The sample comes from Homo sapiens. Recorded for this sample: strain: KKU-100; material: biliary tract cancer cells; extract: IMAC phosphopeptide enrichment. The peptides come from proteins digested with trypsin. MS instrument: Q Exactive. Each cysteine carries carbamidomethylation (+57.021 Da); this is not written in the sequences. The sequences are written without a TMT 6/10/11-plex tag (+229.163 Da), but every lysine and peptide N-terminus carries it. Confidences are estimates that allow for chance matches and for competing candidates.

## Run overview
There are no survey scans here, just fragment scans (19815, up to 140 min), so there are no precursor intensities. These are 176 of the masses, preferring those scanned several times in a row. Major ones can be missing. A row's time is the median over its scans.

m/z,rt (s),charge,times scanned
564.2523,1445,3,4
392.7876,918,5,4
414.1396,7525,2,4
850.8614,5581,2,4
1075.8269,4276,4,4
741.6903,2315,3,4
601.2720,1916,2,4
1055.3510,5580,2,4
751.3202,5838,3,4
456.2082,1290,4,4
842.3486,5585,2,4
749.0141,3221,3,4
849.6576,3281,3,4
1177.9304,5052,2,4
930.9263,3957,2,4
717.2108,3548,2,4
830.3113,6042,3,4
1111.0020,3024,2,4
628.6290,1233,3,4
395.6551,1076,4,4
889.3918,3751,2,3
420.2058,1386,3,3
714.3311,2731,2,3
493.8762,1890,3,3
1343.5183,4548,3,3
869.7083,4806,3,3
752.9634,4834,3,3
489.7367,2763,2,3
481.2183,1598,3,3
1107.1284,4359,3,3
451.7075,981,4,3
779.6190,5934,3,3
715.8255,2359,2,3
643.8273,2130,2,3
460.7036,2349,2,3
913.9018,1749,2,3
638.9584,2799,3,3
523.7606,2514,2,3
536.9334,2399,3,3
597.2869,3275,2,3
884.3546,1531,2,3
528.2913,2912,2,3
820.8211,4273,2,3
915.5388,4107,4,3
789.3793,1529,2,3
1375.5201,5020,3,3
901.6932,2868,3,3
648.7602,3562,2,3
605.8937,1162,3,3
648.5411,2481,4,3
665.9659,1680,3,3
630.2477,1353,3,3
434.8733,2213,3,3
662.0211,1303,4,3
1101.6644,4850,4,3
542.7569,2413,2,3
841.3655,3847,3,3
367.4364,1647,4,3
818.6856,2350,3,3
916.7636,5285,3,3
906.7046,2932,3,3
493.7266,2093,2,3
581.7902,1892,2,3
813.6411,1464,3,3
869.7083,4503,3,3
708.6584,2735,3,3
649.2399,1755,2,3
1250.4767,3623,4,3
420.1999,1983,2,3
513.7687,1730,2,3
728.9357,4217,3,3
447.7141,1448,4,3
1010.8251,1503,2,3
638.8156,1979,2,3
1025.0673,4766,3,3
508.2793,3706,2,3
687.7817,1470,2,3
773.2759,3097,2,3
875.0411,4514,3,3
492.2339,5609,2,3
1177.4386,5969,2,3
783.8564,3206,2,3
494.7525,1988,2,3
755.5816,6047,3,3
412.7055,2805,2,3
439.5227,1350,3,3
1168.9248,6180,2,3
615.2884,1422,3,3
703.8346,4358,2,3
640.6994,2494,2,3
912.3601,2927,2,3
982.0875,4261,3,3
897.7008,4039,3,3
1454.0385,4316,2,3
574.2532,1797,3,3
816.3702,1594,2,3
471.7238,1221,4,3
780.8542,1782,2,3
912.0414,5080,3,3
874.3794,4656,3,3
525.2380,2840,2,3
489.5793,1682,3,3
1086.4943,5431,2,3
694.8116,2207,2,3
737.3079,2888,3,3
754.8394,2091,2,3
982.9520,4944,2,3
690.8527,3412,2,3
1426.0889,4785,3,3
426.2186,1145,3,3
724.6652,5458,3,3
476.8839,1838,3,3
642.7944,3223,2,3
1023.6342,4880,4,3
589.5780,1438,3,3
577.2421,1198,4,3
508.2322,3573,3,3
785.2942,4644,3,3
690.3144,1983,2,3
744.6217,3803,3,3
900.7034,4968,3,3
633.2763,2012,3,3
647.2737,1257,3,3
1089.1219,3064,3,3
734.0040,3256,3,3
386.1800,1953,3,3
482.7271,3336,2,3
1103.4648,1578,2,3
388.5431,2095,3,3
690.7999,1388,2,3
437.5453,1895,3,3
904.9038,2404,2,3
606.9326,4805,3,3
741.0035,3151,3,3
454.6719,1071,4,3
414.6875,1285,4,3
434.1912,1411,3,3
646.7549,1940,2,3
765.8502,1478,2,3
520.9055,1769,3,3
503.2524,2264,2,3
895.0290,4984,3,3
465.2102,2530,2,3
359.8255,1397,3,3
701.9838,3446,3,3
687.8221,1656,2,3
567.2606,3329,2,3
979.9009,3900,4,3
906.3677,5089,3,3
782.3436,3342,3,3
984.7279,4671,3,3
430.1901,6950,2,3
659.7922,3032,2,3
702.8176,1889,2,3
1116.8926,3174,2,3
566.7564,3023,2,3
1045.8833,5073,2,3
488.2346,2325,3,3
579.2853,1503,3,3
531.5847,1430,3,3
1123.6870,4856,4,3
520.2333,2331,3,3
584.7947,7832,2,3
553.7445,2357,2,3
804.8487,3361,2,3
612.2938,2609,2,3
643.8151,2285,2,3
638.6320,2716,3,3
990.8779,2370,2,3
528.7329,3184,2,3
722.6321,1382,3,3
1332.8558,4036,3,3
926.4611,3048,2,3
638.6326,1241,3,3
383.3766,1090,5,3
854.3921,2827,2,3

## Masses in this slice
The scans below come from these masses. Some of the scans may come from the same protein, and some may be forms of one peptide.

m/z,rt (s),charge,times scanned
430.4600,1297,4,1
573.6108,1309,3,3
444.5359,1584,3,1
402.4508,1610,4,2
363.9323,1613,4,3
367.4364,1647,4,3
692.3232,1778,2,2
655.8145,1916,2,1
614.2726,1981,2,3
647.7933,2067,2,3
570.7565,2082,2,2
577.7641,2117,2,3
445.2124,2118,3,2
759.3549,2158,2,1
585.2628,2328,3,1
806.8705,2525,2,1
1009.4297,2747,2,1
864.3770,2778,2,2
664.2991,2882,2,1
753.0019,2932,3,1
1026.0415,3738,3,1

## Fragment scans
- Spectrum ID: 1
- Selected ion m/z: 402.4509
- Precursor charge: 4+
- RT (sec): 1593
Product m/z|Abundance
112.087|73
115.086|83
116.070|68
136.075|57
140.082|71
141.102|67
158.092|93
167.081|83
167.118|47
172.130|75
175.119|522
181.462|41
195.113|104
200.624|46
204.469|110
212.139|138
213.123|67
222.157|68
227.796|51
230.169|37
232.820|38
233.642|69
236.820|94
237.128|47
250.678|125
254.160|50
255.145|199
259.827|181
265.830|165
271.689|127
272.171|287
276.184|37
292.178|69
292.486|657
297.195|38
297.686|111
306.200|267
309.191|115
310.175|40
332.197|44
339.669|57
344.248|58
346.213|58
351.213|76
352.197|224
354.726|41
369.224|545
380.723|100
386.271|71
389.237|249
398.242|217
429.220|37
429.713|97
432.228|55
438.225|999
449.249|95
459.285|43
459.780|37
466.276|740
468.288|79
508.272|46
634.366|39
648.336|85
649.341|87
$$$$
Sequences that fit: {"RRS[+79.9663]PS[+79.9663]PAPPPR": "99%"}
Source protein: Serine/arginine repetitive matrix protein 1 (SRRM1, Q8IYB3)
Fragment matches: 112.09: imm. R-NH3, 158.09: y1-NH3, 167.12: int(PP-CO), 175.12: y1, 181.46: b2+++, 195.11: int(PP), 230.17: cleaved tag, 233.64: y4++, 237.13: b3+++, 254.16: y2-H2O, 255.15: y2-NH3, 271.69: b2++, 272.17: y2, 306.20: b3-H3PO4++, 351.21: y3-H2O, 352.20: y3-NH3, 354.73: b4-H3PO4++, 369.22: y3, 386.27: b1, 438.23: b5-H3PO4++, 449.25: y4-NH3, 466.28: y4, 634.37: y6

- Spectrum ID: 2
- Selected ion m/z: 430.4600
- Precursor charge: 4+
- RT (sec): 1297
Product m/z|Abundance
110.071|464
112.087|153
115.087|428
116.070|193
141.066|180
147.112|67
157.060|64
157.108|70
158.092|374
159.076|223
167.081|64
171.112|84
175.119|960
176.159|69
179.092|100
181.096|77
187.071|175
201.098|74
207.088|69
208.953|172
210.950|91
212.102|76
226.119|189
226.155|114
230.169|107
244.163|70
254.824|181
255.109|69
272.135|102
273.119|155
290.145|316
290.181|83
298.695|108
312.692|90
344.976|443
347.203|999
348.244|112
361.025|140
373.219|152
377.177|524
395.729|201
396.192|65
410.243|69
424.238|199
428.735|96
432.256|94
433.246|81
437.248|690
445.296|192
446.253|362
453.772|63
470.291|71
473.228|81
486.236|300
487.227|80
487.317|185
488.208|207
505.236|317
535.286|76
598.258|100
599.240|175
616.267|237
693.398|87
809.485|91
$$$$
Sequences that fit: unknown

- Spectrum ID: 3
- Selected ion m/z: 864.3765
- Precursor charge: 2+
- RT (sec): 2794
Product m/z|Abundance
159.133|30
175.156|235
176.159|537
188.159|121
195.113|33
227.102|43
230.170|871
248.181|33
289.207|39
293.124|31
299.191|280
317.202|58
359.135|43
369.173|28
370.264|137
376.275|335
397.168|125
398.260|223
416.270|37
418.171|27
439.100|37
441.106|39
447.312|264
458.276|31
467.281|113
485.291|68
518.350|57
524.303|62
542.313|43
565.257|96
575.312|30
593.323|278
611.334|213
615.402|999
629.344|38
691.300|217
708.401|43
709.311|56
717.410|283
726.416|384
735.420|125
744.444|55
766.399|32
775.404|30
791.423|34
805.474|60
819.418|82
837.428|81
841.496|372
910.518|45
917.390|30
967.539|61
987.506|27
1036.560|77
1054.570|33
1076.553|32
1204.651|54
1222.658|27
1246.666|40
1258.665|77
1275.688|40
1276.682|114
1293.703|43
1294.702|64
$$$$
Sequences that fit: {"S[+79.9663]VS[+79.9663]GS[+79.9663]PEPAAK": "98%"}
Source protein: Serine/arginine repetitive matrix protein 1 (SRRM1, Q8IYB3)
Fragment matches: 230.17: cleaved tag, 369.17: a1, 376.28: y1, 397.17: b1, 398.26: b2-H3PO4, 447.31: y2, 518.35: y3, 565.26: b3-H3PO4, 615.40: y4, 744.44: y5, 841.50: y6, 910.52: y7-H3PO4, 967.54: y8-H3PO4

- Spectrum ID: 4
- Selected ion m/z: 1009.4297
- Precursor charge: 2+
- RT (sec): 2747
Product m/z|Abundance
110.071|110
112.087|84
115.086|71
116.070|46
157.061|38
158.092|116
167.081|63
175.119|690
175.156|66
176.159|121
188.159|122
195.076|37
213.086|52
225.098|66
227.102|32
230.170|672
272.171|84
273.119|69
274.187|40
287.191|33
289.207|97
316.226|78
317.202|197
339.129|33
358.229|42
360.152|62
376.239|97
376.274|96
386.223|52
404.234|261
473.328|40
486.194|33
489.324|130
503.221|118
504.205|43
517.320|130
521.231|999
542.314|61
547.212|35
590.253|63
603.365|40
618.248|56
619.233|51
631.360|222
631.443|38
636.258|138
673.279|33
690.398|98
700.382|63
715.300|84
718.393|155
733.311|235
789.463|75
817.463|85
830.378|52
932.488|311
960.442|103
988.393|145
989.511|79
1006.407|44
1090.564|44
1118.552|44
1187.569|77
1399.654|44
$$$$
Sequences that fit: {"SSINSVDGESPN[+0.9840]GS[+79.9663]SDR": "90%"}
Source protein: TBC1 domain family member 23 (TBC1D23, Q9NUY8)
Fragment matches: 112.09: imm. R-NH3, 158.09: y1-NH3, 175.12: y1, 213.09: int(PN[+0.9840]), 230.17: cleaved tag, 273.12: y2-NH3, 289.21: a1, 317.20: b1, 360.15: y3-NH3, 376.24: a2, 386.22: b2-H2O, 404.23: b2, 489.32: a3, 503.22: y5-H3PO4, 517.32: b3, 603.37: a4, 618.25: y6-H3PO4, 631.36: b4, 690.40: a5, 700.38: b5-H2O, 715.30: y7-H3PO4, 718.39: b5, 789.46: a6, 817.46: b6, 932.49: b7, 960.44: parent-H3PO4++, 988.39: y10-H3PO4, 989.51: b8, 1090.56: a9, 1118.55: b9, 1187.57: b10-H2O, 1399.65: b12-H2O

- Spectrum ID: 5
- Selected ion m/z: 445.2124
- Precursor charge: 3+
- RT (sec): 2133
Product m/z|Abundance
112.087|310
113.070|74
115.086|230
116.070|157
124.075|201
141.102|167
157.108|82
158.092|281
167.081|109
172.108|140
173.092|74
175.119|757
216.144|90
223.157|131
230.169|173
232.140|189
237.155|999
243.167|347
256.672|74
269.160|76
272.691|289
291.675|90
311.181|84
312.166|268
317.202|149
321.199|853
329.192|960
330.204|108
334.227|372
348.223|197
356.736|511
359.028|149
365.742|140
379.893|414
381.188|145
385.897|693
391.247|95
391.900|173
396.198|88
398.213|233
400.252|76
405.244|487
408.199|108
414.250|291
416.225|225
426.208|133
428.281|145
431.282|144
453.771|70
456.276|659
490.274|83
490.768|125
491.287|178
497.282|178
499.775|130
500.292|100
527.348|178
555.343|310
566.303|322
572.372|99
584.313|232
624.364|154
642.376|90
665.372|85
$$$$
Sequences that fit: {"SRVS[+79.9663]VS[+79.9663]PGR": "99%"}
Source protein: Serine/arginine repetitive matrix protein 1 (SRRM1, Q8IYB3)
Fragment matches: 112.09: imm. R-NH3, 157.11: y1-H2O, 158.09: y1-NH3, 175.12: y1, 230.17: cleaved tag, 232.14: y2, 237.16: b2++, 311.18: y3-H2O, 312.17: y3-NH3, 317.20: b1, 321.20: b4-H3PO4++, 329.19: y3, 398.21: y4-H3PO4, 456.28: b2-NH3, 497.28: y5-H3PO4, 555.34: b3-NH3, 572.37: b3

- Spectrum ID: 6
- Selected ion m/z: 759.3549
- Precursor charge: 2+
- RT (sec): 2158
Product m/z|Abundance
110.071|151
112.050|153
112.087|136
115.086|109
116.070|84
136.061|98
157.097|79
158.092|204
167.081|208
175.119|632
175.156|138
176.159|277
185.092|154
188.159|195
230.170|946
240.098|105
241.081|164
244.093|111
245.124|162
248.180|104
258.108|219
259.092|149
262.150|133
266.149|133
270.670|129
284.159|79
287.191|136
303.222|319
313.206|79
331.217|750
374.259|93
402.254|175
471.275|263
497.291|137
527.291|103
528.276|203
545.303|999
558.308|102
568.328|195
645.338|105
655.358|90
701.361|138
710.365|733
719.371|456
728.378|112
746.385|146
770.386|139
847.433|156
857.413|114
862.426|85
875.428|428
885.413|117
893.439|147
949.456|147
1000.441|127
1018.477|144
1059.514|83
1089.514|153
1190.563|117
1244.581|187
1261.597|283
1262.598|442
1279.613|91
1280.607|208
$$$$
Sequences that fit: {"TAS[+79.9663]SSTEPSVSR": "98%"}
Source protein: Oxysterol-binding protein-related protein 6 (OSBPL6, Q9BZF3)
Fragment matches: 112.09: imm. R-NH3, 157.10: int(PS-CO), 158.09: y1-NH3, 167.08: int(PS-H2O), 175.12: y1, 185.09: int(PS), 230.17: cleaved tag, 245.12: y2-NH3, 262.15: y2, 266.15: int(PSV-H2O), 284.16: int(PSV), 303.22: a1, 331.22: b1, 374.26: a2, 402.25: b2, 471.28: b3-H3PO4, 527.29: y5-H2O, 528.28: y5-NH3, 545.30: y5, 558.31: b4-H3PO4, 645.34: b5-H3PO4, 710.37: parent-H3PO4++, 746.39: b6-H3PO4, 862.43: y8, 875.43: b7-H3PO4, 949.46: y9, 1018.48: y10-H3PO4, 1059.51: b9-H3PO4, 1089.51: y11-H3PO4

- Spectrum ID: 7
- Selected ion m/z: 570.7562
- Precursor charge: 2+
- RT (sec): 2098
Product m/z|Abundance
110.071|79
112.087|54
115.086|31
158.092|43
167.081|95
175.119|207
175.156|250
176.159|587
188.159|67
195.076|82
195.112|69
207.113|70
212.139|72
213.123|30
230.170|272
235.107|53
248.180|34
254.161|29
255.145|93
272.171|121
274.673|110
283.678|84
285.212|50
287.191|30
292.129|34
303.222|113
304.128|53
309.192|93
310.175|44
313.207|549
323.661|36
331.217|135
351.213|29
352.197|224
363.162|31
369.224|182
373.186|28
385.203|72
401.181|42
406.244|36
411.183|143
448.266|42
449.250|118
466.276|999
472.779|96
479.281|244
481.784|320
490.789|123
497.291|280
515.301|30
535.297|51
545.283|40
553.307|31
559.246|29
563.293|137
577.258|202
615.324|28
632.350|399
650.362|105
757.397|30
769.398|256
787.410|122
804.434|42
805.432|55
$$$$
Sequences that fit: {"T[+79.9663]PS[+79.9663]PPPR": "99%"}
Source protein: Serine/arginine repetitive matrix protein 1 (SRRM1, Q8IYB3)
Fragment matches: 112.09: imm. R-NH3, 158.09: y1-NH3, 175.12: y1, 230.17: cleaved tag, 254.16: y2-H2O, 255.15: y2-NH3, 272.17: y2, 351.21: y3-H2O, 352.20: y3-NH3, 369.22: y3, 411.18: b1, 448.27: y4-H2O, 449.25: y4-NH3, 466.28: y4, 535.30: y5-H3PO4, 577.26: b3-H3PO4, 632.35: y6-H3PO4

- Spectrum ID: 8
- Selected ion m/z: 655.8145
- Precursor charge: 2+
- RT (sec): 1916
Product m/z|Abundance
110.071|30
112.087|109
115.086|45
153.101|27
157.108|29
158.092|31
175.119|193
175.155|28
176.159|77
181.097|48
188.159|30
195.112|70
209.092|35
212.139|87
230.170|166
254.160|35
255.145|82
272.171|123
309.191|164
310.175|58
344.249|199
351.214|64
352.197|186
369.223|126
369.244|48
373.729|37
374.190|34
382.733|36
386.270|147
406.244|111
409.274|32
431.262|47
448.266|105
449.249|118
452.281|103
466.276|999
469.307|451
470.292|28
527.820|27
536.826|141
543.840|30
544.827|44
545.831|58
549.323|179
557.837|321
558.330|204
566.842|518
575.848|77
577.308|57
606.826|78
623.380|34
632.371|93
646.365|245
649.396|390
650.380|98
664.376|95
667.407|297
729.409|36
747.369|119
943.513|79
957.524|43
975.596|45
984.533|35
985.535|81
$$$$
Sequences that fit: {"RT[+79.9663]PT[+79.9663]PPPR": "99%"}
Source protein: Serine/arginine repetitive matrix protein 1 (SRRM1, Q8IYB3)
Fragment matches: 112.09: imm. R-NH3, 157.11: y1-H2O, 158.09: y1-NH3, 175.12: y1, 195.11: int(PP), 230.17: cleaved tag, 254.16: y2-H2O, 255.15: y2-NH3, 272.17: y2, 351.21: y3-H2O, 352.20: y3-NH3, 369.22: y3, 374.19: b4-H3PO4++, 386.27: b1, 448.27: y4-H2O, 449.25: y4-NH3, 466.28: y4, 469.31: b2-H3PO4, 606.83: parent-H3PO4++, 646.37: y6-H3PO4, 747.37: b4-H3PO4

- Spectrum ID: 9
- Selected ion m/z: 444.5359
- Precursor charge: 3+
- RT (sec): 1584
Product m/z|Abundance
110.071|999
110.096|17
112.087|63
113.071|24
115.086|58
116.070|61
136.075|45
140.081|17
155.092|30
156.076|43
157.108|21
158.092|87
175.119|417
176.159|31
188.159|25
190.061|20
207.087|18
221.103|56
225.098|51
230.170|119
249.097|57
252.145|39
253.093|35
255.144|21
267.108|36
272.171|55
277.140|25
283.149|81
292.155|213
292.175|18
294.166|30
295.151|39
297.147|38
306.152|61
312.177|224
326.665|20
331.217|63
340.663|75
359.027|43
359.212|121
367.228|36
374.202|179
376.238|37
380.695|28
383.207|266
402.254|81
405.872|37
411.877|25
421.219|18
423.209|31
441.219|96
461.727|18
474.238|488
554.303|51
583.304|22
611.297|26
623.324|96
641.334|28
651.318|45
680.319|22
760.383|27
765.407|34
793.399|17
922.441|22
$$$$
Sequences that fit: {"EDHS[+79.9663]LEHR": "99%"}
Source protein: Gamma-aminobutyric acid receptor-associated protein-like 2 (GABARAPL2, P60520)
Fragment matches: 110.07: imm. H, 112.09: imm. R-NH3, 157.11: y1-H2O, 158.09: y1-NH3, 175.12: y1, 225.10: int(DH-CO), 230.17: cleaved tag, 249.10: int(EH-H2O), 253.09: int(DH), 267.11: int(EH), 294.17: y2-H2O, 295.15: y2-NH3, 297.15: b3-H2O++, 306.15: b3++, 312.18: y2, 331.22: a1, 340.66: b4-H3PO4++, 359.21: b1, 380.70: y6-H3PO4++, 411.88: parent-H3PO4+++, 423.21: y3-H2O, 441.22: y3, 461.73: b6-H3PO4++, 474.24: b2, 554.30: y4, 583.30: a3, 611.30: b3, 623.32: y5-H3PO4, 680.32: b4-H3PO4, 760.38: y6-H3PO4, 793.40: b5-H3PO4, 922.44: b6-H3PO4

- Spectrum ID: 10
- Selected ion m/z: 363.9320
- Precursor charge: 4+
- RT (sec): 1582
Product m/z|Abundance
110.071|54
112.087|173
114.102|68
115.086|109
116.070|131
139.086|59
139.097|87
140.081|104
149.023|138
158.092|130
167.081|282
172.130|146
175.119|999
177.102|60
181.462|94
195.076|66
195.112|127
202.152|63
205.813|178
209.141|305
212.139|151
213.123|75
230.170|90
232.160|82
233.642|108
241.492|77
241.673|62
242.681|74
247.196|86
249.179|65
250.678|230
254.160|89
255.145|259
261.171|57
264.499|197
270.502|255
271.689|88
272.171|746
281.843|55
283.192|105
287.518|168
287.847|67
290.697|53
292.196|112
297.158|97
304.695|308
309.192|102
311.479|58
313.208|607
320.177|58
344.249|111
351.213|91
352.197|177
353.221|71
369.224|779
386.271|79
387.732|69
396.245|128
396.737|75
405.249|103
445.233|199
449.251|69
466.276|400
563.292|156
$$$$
Against scan 7, this peptide measures about 312.20 Da heavier. The peaks in common include that scan's y1, y2, y3 and y4.
Sequences that fit: {"RRT[+79.9663]PS[+79.9663]PPPR": "99%"}
Source protein: Serine/arginine repetitive matrix protein 1 (SRRM1, Q8IYB3)
Fragment matches: 112.09: imm. R-NH3, 158.09: y1-NH3, 175.12: y1, 181.46: b2+++, 195.11: int(PP), 230.17: cleaved tag, 233.64: y4++, 254.16: y2-H2O, 255.15: y2-NH3, 271.69: b2++, 272.17: y2, 313.21: b3-H3PO4++, 351.21: y3-H2O, 352.20: y3-NH3, 369.22: y3, 386.27: b1, 445.23: b5-H3PO4++, 449.25: y4-NH3, 466.28: y4

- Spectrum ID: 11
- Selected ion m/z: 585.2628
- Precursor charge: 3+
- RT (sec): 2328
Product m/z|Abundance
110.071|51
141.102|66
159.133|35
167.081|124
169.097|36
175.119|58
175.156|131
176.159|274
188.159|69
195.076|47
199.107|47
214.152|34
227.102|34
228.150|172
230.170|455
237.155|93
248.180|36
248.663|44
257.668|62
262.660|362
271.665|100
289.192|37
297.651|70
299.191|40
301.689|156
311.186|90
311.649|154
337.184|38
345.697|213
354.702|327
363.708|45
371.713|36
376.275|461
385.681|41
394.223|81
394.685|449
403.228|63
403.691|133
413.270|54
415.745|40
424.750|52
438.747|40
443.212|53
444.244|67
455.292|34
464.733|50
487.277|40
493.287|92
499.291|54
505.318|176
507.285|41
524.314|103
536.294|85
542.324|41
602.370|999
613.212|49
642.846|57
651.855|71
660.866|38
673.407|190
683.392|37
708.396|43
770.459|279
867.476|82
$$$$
Sequences that fit: {"S[+79.9663]RS[+79.9663]PS[+79.9663]PAPEK": "95%"}
Source protein: Serine/arginine repetitive matrix protein 1 (SRRM1, Q8IYB3)
Fragment matches: 228.15: b2-H3PO4++, 230.17: cleaved tag, 301.69: y3++, 311.65: b3-H3PO4++, 376.28: y1, 455.29: b2-H3PO4, 505.32: y2, 602.37: y3, 673.41: y4, 770.46: y5

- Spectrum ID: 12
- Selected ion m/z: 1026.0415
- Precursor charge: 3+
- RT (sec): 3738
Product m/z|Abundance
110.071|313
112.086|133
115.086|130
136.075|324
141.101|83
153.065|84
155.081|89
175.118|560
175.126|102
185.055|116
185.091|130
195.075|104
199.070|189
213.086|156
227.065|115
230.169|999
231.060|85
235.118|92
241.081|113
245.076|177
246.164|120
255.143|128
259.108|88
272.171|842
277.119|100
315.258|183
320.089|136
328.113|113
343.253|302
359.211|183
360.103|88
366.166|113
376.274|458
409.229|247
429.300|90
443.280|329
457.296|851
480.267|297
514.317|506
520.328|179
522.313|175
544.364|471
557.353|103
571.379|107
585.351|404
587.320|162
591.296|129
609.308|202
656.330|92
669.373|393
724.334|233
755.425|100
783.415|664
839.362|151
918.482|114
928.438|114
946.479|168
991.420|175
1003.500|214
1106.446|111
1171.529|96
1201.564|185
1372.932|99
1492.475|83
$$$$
Sequences that fit: {"INPDNYGM[+15.9949]DLNS[+79.9663]DDS[+79.9663]T[+79.9663]DDEAHPR": "85%"}
Source protein: Inner centromere protein (INCENP, Q9NQS7)
Fragment matches: 110.07: imm. H, 112.09: imm. R-NH3, 136.08: imm. Y, 175.12: y1, 185.09: int(PD-CO), 213.09: int(PD), 227.07: int(DE-H2O), 230.17: cleaved tag, 231.06: int(DD), 235.12: int(HP), 245.08: int(DE), 255.14: y2-NH3, 272.17: y2, 315.26: a1, 320.09: int(GM[+15.9949]D), 343.25: b1, 360.10: int(DDE), 409.23: y3, 429.30: a2, 457.30: b2, 480.27: y4, 591.30: y5-H2O, 609.31: y5, 669.37: b4, 724.33: y6, 755.43: a5, 783.42: b5, 839.36: y7, 918.48: a6, 946.48: b6, 1003.50: b7, 1201.56: b9-CH4SO

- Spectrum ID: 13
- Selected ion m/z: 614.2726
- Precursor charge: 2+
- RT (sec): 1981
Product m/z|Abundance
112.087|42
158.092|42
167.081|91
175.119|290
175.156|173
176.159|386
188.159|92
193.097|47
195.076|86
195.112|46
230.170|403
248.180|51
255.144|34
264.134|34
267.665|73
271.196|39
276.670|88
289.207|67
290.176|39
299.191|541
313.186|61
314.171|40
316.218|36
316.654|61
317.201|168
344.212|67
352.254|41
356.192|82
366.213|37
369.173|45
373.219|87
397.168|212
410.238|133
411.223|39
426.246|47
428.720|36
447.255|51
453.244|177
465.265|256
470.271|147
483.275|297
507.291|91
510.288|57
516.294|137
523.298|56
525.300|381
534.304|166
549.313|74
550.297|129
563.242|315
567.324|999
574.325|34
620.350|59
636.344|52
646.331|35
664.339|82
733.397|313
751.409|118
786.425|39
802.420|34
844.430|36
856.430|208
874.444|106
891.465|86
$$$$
Sequences that fit: {"S[+79.9663]PS[+79.9663]PPPTR": "99%"}
Source protein: Serine/arginine repetitive matrix protein 1 (SRRM1, Q8IYB3)
Fragment matches: 112.09: imm. R-NH3, 158.09: y1-NH3, 175.12: y1, 230.17: cleaved tag, 356.19: y3-NH3, 369.17: a1, 373.22: y3, 397.17: b1, 453.24: y4-NH3, 470.27: y4, 549.31: y5-H2O, 550.30: y5-NH3, 563.24: b3-H3PO4, 567.32: y5, 636.34: y6-H3PO4, 733.40: y7-H3PO4

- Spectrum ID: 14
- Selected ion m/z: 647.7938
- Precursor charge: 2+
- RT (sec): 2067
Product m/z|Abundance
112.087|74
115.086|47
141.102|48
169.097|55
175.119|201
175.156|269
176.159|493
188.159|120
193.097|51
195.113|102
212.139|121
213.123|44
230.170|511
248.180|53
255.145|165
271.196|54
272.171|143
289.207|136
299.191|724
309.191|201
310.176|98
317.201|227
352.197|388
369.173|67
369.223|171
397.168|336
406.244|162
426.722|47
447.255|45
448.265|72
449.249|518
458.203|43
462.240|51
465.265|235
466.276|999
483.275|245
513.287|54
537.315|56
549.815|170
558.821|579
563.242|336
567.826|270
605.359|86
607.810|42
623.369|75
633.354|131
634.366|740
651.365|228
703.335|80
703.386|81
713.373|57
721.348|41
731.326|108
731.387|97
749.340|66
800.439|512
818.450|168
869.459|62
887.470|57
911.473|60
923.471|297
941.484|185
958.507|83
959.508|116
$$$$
Compared with scan 1, this peptide measures about 312.20 Da lighter. Shared peaks include scan 1's y1, y2, y3, y4 and y6.
Sequences that fit: {"S[+79.9663]PS[+79.9663]PAPPPR": "99%"}
Source protein: Serine/arginine repetitive matrix protein 1 (SRRM1, Q8IYB3)
Fragment matches: 112.09: imm. R-NH3, 175.12: y1, 230.17: cleaved tag, 255.15: y2-NH3, 272.17: y2, 352.20: y3-NH3, 369.17: a1, 369.22: y3, 397.17: b1, 448.27: y4-H2O, 449.25: y4-NH3, 466.28: y4, 537.32: y5, 563.24: b3-H3PO4, 634.37: y6, 703.39: y7-H3PO4, 731.33: b5-H3PO4, 800.44: y8-H3PO4

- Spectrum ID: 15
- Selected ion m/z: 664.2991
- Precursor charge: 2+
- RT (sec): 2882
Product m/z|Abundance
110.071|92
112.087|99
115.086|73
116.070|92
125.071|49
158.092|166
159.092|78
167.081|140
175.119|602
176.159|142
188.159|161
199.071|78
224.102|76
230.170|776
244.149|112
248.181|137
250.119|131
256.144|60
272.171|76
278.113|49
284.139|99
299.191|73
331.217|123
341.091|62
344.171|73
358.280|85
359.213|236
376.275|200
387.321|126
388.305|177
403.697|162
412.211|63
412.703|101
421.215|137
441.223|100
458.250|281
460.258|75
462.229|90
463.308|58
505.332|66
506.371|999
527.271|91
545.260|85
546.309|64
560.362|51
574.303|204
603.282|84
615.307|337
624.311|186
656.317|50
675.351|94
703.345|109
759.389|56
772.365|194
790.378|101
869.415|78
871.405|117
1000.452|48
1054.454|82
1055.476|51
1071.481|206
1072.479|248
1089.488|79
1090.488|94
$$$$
Sequences that fit: {"ETNES[+79.9663]PWR": "99%"}
Source protein: Glucocorticoid receptor (NR3C1, P04150)
Fragment matches: 112.09: imm. R-NH3, 158.09: y1-NH3, 159.09: imm. W, 175.12: y1, 230.17: cleaved tag, 331.22: a1, 344.17: y2-NH3, 359.21: b1, 441.22: y3-NH3, 458.25: y3, 460.26: b2, 527.27: y4-H3PO4, 546.31: a3, 574.30: b3, 615.31: parent-H3PO4++, 656.32: y5-H3PO4, 675.35: a4, 703.35: b4, 772.37: b5-H3PO4, 869.42: b6-H3PO4, 871.41: y7-H3PO4

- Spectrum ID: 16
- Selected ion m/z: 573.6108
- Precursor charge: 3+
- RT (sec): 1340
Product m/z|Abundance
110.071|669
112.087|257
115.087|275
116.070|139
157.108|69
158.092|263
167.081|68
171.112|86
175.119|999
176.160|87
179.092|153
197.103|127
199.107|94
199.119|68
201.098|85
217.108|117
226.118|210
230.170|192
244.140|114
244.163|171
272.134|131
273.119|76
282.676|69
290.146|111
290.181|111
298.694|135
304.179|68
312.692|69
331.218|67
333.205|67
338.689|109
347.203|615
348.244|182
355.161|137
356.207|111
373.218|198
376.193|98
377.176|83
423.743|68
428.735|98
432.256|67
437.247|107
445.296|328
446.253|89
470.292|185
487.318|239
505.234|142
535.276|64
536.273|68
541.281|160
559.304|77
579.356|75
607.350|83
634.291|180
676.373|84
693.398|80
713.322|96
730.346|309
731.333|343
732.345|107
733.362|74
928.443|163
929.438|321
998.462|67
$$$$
Sequences that fit: {"TRHSPT[+79.9663]PQQSN[+0.9840]R": "55%"}
Source protein: Serine/arginine repetitive matrix protein 1 (SRRM1, Q8IYB3), if the peptide is right
Fragment matches: 110.07: imm. H, 112.09: imm. R-NH3, 157.11: y1-H2O, 158.09: y1-NH3, 175.12: y1, 226.12: int(PQ), 230.17: cleaved tag, 244.16: b2++, 272.13: y2-H2O, 273.12: y2-NH3, 290.15: y2, 304.18: b3-NH3++, 312.69: b3++, 331.22: b1, 347.20: b4-H2O++, 356.21: b4++, 377.18: y3, 446.25: b6-H3PO4++, 470.29: b2-NH3, 487.32: b2, 505.23: y4, 607.35: b3-NH3, 693.40: b4-H2O, 713.32: y6-NH3, 730.35: y6

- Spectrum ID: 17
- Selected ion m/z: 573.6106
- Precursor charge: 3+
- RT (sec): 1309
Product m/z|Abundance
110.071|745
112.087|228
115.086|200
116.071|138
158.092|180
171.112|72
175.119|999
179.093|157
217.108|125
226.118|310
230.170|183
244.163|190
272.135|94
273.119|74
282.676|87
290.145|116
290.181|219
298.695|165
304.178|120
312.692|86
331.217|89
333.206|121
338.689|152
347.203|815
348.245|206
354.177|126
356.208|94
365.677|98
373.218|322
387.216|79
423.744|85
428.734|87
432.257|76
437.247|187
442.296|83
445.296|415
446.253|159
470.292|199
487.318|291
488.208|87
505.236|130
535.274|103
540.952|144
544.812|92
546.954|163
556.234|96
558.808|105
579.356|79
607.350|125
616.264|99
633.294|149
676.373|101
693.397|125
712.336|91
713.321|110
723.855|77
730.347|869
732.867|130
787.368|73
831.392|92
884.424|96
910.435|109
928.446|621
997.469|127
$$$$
Sequences that fit: no reliable match

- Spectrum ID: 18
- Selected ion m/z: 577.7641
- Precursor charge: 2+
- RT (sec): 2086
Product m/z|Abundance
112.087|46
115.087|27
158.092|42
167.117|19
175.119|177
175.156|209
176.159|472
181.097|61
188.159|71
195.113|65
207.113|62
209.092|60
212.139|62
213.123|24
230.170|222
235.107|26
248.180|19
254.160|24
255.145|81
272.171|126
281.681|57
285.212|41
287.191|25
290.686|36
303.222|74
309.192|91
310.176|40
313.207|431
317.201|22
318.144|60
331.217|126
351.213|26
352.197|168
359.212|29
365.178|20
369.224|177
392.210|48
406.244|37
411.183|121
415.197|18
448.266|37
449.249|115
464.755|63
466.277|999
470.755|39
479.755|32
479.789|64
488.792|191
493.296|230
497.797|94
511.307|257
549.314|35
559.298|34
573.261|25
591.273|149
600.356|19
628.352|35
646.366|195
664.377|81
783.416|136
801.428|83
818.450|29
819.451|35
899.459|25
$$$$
Against scan 8, this peptide measures about 156.10 Da lighter. The peaks in common include scan 8's y1, y2, y3 and y4.
Sequences that fit: {"T[+79.9663]PT[+79.9663]PPPR": "99%"}
Source protein: Serine/arginine repetitive matrix protein 1 (SRRM1, Q8IYB3)
Fragment matches: 112.09: imm. R-NH3, 158.09: y1-NH3, 175.12: y1, 230.17: cleaved tag, 254.16: y2-H2O, 255.15: y2-NH3, 272.17: y2, 351.21: y3-H2O, 352.20: y3-NH3, 369.22: y3, 411.18: b1, 448.27: y4-H2O, 449.25: y4-NH3, 466.28: y4, 549.31: y5-H3PO4, 591.27: b3-H3PO4, 646.37: y6-H3PO4

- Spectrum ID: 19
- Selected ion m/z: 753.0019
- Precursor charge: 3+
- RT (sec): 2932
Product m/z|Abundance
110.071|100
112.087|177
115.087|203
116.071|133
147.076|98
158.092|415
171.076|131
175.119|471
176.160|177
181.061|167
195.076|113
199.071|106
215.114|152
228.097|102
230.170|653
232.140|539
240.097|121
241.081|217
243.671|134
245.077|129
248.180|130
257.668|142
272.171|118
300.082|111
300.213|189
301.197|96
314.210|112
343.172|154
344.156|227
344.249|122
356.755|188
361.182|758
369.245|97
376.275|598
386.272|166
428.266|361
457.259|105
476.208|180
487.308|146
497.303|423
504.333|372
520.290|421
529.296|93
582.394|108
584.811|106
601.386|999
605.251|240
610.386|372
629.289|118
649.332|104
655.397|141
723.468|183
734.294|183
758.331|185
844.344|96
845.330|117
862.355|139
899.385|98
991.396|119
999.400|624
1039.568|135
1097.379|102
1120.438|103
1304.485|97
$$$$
Sequences that fit: {"RQLLDS[+79.9663]DEEQEEDEGR": "99%"}
Source protein: Protein timeless homolog (TIMELESS, Q9UNS1)
Fragment matches: 112.09: imm. R-NH3, 158.09: y1-NH3, 175.12: y1, 215.11: y2-NH3, 230.17: cleaved tag, 232.14: y2, 245.08: int(DE), 257.67: b2++, 314.21: b3++, 343.17: y3-H2O, 344.16: y3-NH3, 361.18: y3, 386.27: b1, 428.27: b5++, 476.21: y4, 497.30: b2-NH3, 520.29: b7-H3PO4++, 584.81: b8-H3PO4++, 605.25: y5, 610.39: b3-NH3, 649.33: b9-H3PO4++, 723.47: b4-NH3, 734.29: y6, 844.34: y7-H2O, 845.33: y7-NH3, 862.36: y7, 991.40: y8, 1039.57: b7-H3PO4, 1120.44: y9, 1304.49: y11-H3PO4

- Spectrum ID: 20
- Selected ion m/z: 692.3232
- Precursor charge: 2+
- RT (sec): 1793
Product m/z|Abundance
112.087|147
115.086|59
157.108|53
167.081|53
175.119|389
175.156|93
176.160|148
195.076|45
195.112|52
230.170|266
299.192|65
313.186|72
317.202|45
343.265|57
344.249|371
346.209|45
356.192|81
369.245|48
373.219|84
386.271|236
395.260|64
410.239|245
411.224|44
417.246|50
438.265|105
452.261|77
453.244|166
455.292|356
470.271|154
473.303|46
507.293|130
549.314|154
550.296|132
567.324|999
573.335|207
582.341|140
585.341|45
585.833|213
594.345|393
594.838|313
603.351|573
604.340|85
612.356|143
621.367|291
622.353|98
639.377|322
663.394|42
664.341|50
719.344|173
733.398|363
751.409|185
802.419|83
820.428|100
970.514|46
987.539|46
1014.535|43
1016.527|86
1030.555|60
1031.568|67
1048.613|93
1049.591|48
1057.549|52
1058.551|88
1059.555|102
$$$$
Relative to scan 13, this peptide measures about 156.10 Da heavier. Shared peaks include that scan's y1, y3, y4 and y5.
Sequences that fit: {"RS[+79.9663]PS[+79.9663]PPPTR": "99%"}
Source protein: Serine/arginine repetitive matrix protein 1 (SRRM1, Q8IYB3)
Fragment matches: 112.09: imm. R-NH3, 157.11: y1-H2O, 175.12: y1, 230.17: cleaved tag, 356.19: y3-NH3, 373.22: y3, 386.27: b1, 452.26: y4-H2O, 453.24: y4-NH3, 455.29: b2-H3PO4, 470.27: y4, 549.31: y5-H2O, 550.30: y5-NH3, 567.32: y5, 719.34: b4-H3PO4, 733.40: y7-H3PO4

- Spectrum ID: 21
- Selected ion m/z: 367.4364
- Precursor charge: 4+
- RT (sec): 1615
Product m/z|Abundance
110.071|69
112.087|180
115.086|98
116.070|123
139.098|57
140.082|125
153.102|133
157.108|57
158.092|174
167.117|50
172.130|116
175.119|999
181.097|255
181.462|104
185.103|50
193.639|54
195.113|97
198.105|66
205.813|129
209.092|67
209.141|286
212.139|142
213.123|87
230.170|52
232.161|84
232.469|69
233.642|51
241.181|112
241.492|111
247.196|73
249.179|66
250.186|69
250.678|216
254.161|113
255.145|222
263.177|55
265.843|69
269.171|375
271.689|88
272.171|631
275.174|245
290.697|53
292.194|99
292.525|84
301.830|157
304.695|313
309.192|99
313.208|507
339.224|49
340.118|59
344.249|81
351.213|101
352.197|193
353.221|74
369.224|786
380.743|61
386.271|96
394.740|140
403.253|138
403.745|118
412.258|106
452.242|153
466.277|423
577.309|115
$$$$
Against scan 8, this peptide measures about 156.10 Da heavier. Recurring here: that scan's b1, y1, y2, y3 and y4.
Sequences that fit: {"RRT[+79.9663]PT[+79.9663]PPPR": "99%"}
Source protein: Serine/arginine repetitive matrix protein 1 (SRRM1, Q8IYB3)
Fragment matches: 112.09: imm. R-NH3, 157.11: y1-H2O, 158.09: y1-NH3, 167.12: int(PP-CO), 175.12: y1, 181.46: b2+++, 193.64: b1++, 195.11: int(PP), 230.17: cleaved tag, 233.64: y4++, 254.16: y2-H2O, 255.15: y2-NH3, 263.18: b2-NH3++, 271.69: b2++, 272.17: y2, 313.21: b3-H3PO4++, 351.21: y3-H2O, 352.20: y3-NH3, 369.22: y3, 386.27: b1, 452.24: b5-H3PO4++, 466.28: y4

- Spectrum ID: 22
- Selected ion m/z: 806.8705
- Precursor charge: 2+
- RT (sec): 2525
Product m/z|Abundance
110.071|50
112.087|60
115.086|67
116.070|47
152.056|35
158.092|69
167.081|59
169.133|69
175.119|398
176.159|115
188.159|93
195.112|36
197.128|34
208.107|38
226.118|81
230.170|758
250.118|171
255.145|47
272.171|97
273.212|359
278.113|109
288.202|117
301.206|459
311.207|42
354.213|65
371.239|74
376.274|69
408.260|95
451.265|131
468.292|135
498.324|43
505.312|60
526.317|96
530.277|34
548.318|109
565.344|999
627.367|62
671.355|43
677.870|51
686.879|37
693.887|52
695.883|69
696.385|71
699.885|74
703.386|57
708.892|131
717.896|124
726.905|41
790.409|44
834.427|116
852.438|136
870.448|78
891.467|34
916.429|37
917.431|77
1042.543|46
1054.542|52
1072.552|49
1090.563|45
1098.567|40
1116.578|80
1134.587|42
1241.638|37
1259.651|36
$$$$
Sequences that fit: {"APQTS[+79.9663]SS[+79.9663]PPPVR": "70%", "APQTSS[+79.9663]S[+79.9663]PPPVR": "15%", "APQTS[+79.9663]S[+79.9663]SPPPVR": "10%"}
The peaks do not settle the modification site.
Source protein: Serine/arginine repetitive matrix protein 1 (SRRM1, Q8IYB3)
Fragment matches for the first candidate: 112.09: imm. R-NH3, 158.09: y1-NH3, 169.13: int(PV-CO), 175.12: y1, 195.11: int(PP), 197.13: int(PV), 226.12: int(PQ), 230.17: cleaved tag, 273.21: a1, 301.21: b1, 354.21: y3-NH3, 371.24: y3, 451.27: y4-NH3, 468.29: y4, 498.32: a3, 526.32: b3, 548.32: y5-NH3, 565.34: y5, 627.37: b4, 696.39: b5-H3PO4

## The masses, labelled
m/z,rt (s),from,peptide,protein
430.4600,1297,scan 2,unlabelled,-
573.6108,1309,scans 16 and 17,TRHSPT[+79.9663]PQQSN[+0.9840]R (uncertain),"SRRM1, if the peptide is right"
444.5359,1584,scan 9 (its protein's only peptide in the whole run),EDHS[+79.9663]LEHR,GABARAPL2 (rests on one peptide)
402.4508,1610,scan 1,RRS[+79.9663]PS[+79.9663]PAPPPR,SRRM1
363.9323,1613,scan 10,RRT[+79.9663]PS[+79.9663]PPPR,SRRM1
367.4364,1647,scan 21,RRT[+79.9663]PT[+79.9663]PPPR,SRRM1
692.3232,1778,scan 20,RS[+79.9663]PS[+79.9663]PPPTR,SRRM1
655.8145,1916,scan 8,RT[+79.9663]PT[+79.9663]PPPR,SRRM1
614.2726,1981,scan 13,S[+79.9663]PS[+79.9663]PPPTR,SRRM1
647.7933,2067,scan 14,S[+79.9663]PS[+79.9663]PAPPPR,SRRM1
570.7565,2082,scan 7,T[+79.9663]PS[+79.9663]PPPR,SRRM1
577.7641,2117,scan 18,T[+79.9663]PT[+79.9663]PPPR,SRRM1
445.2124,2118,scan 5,SRVS[+79.9663]VS[+79.9663]PGR,SRRM1
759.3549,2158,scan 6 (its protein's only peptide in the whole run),TAS[+79.9663]SSTEPSVSR,OSBPL6 (rests on one peptide)
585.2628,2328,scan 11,S[+79.9663]RS[+79.9663]PS[+79.9663]PAPEK,SRRM1
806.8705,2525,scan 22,APQTS[+79.9663]SS[+79.9663]PPPVR (site uncertain),SRRM1
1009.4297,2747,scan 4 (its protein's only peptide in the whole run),SSINSVDGESPN[+0.9840]GS[+79.9663]SDR,TBC1D23 (rests on one peptide)
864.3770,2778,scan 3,S[+79.9663]VS[+79.9663]GS[+79.9663]PEPAAK,SRRM1
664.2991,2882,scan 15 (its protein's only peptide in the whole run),ETNES[+79.9663]PWR,NR3C1 (rests on one peptide)
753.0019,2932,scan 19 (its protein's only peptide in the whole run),RQLLDS[+79.9663]DEEQEEDEGR,TIMELESS (rests on one peptide)
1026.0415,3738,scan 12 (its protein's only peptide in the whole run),INPDNYGM[+15.9949]DLNS[+79.9663]DDS[+79.9663]T[+79.9663]DDEAHPR,INCENP (rests on one peptide)

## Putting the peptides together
- Scans 1, 3, 5, 7, 8, 10, 11, 13, 14, 18, 20, 21 and 22: 13 peptides of Serine/arginine repetitive matrix protein 1 (SRRM1, Q8IYB3). These scans cover residues 207-216, 426-434, 548-556, 558-568, 570-587, 690-701 and 752-762 of its 904 residues. Scan 16 may belong here too.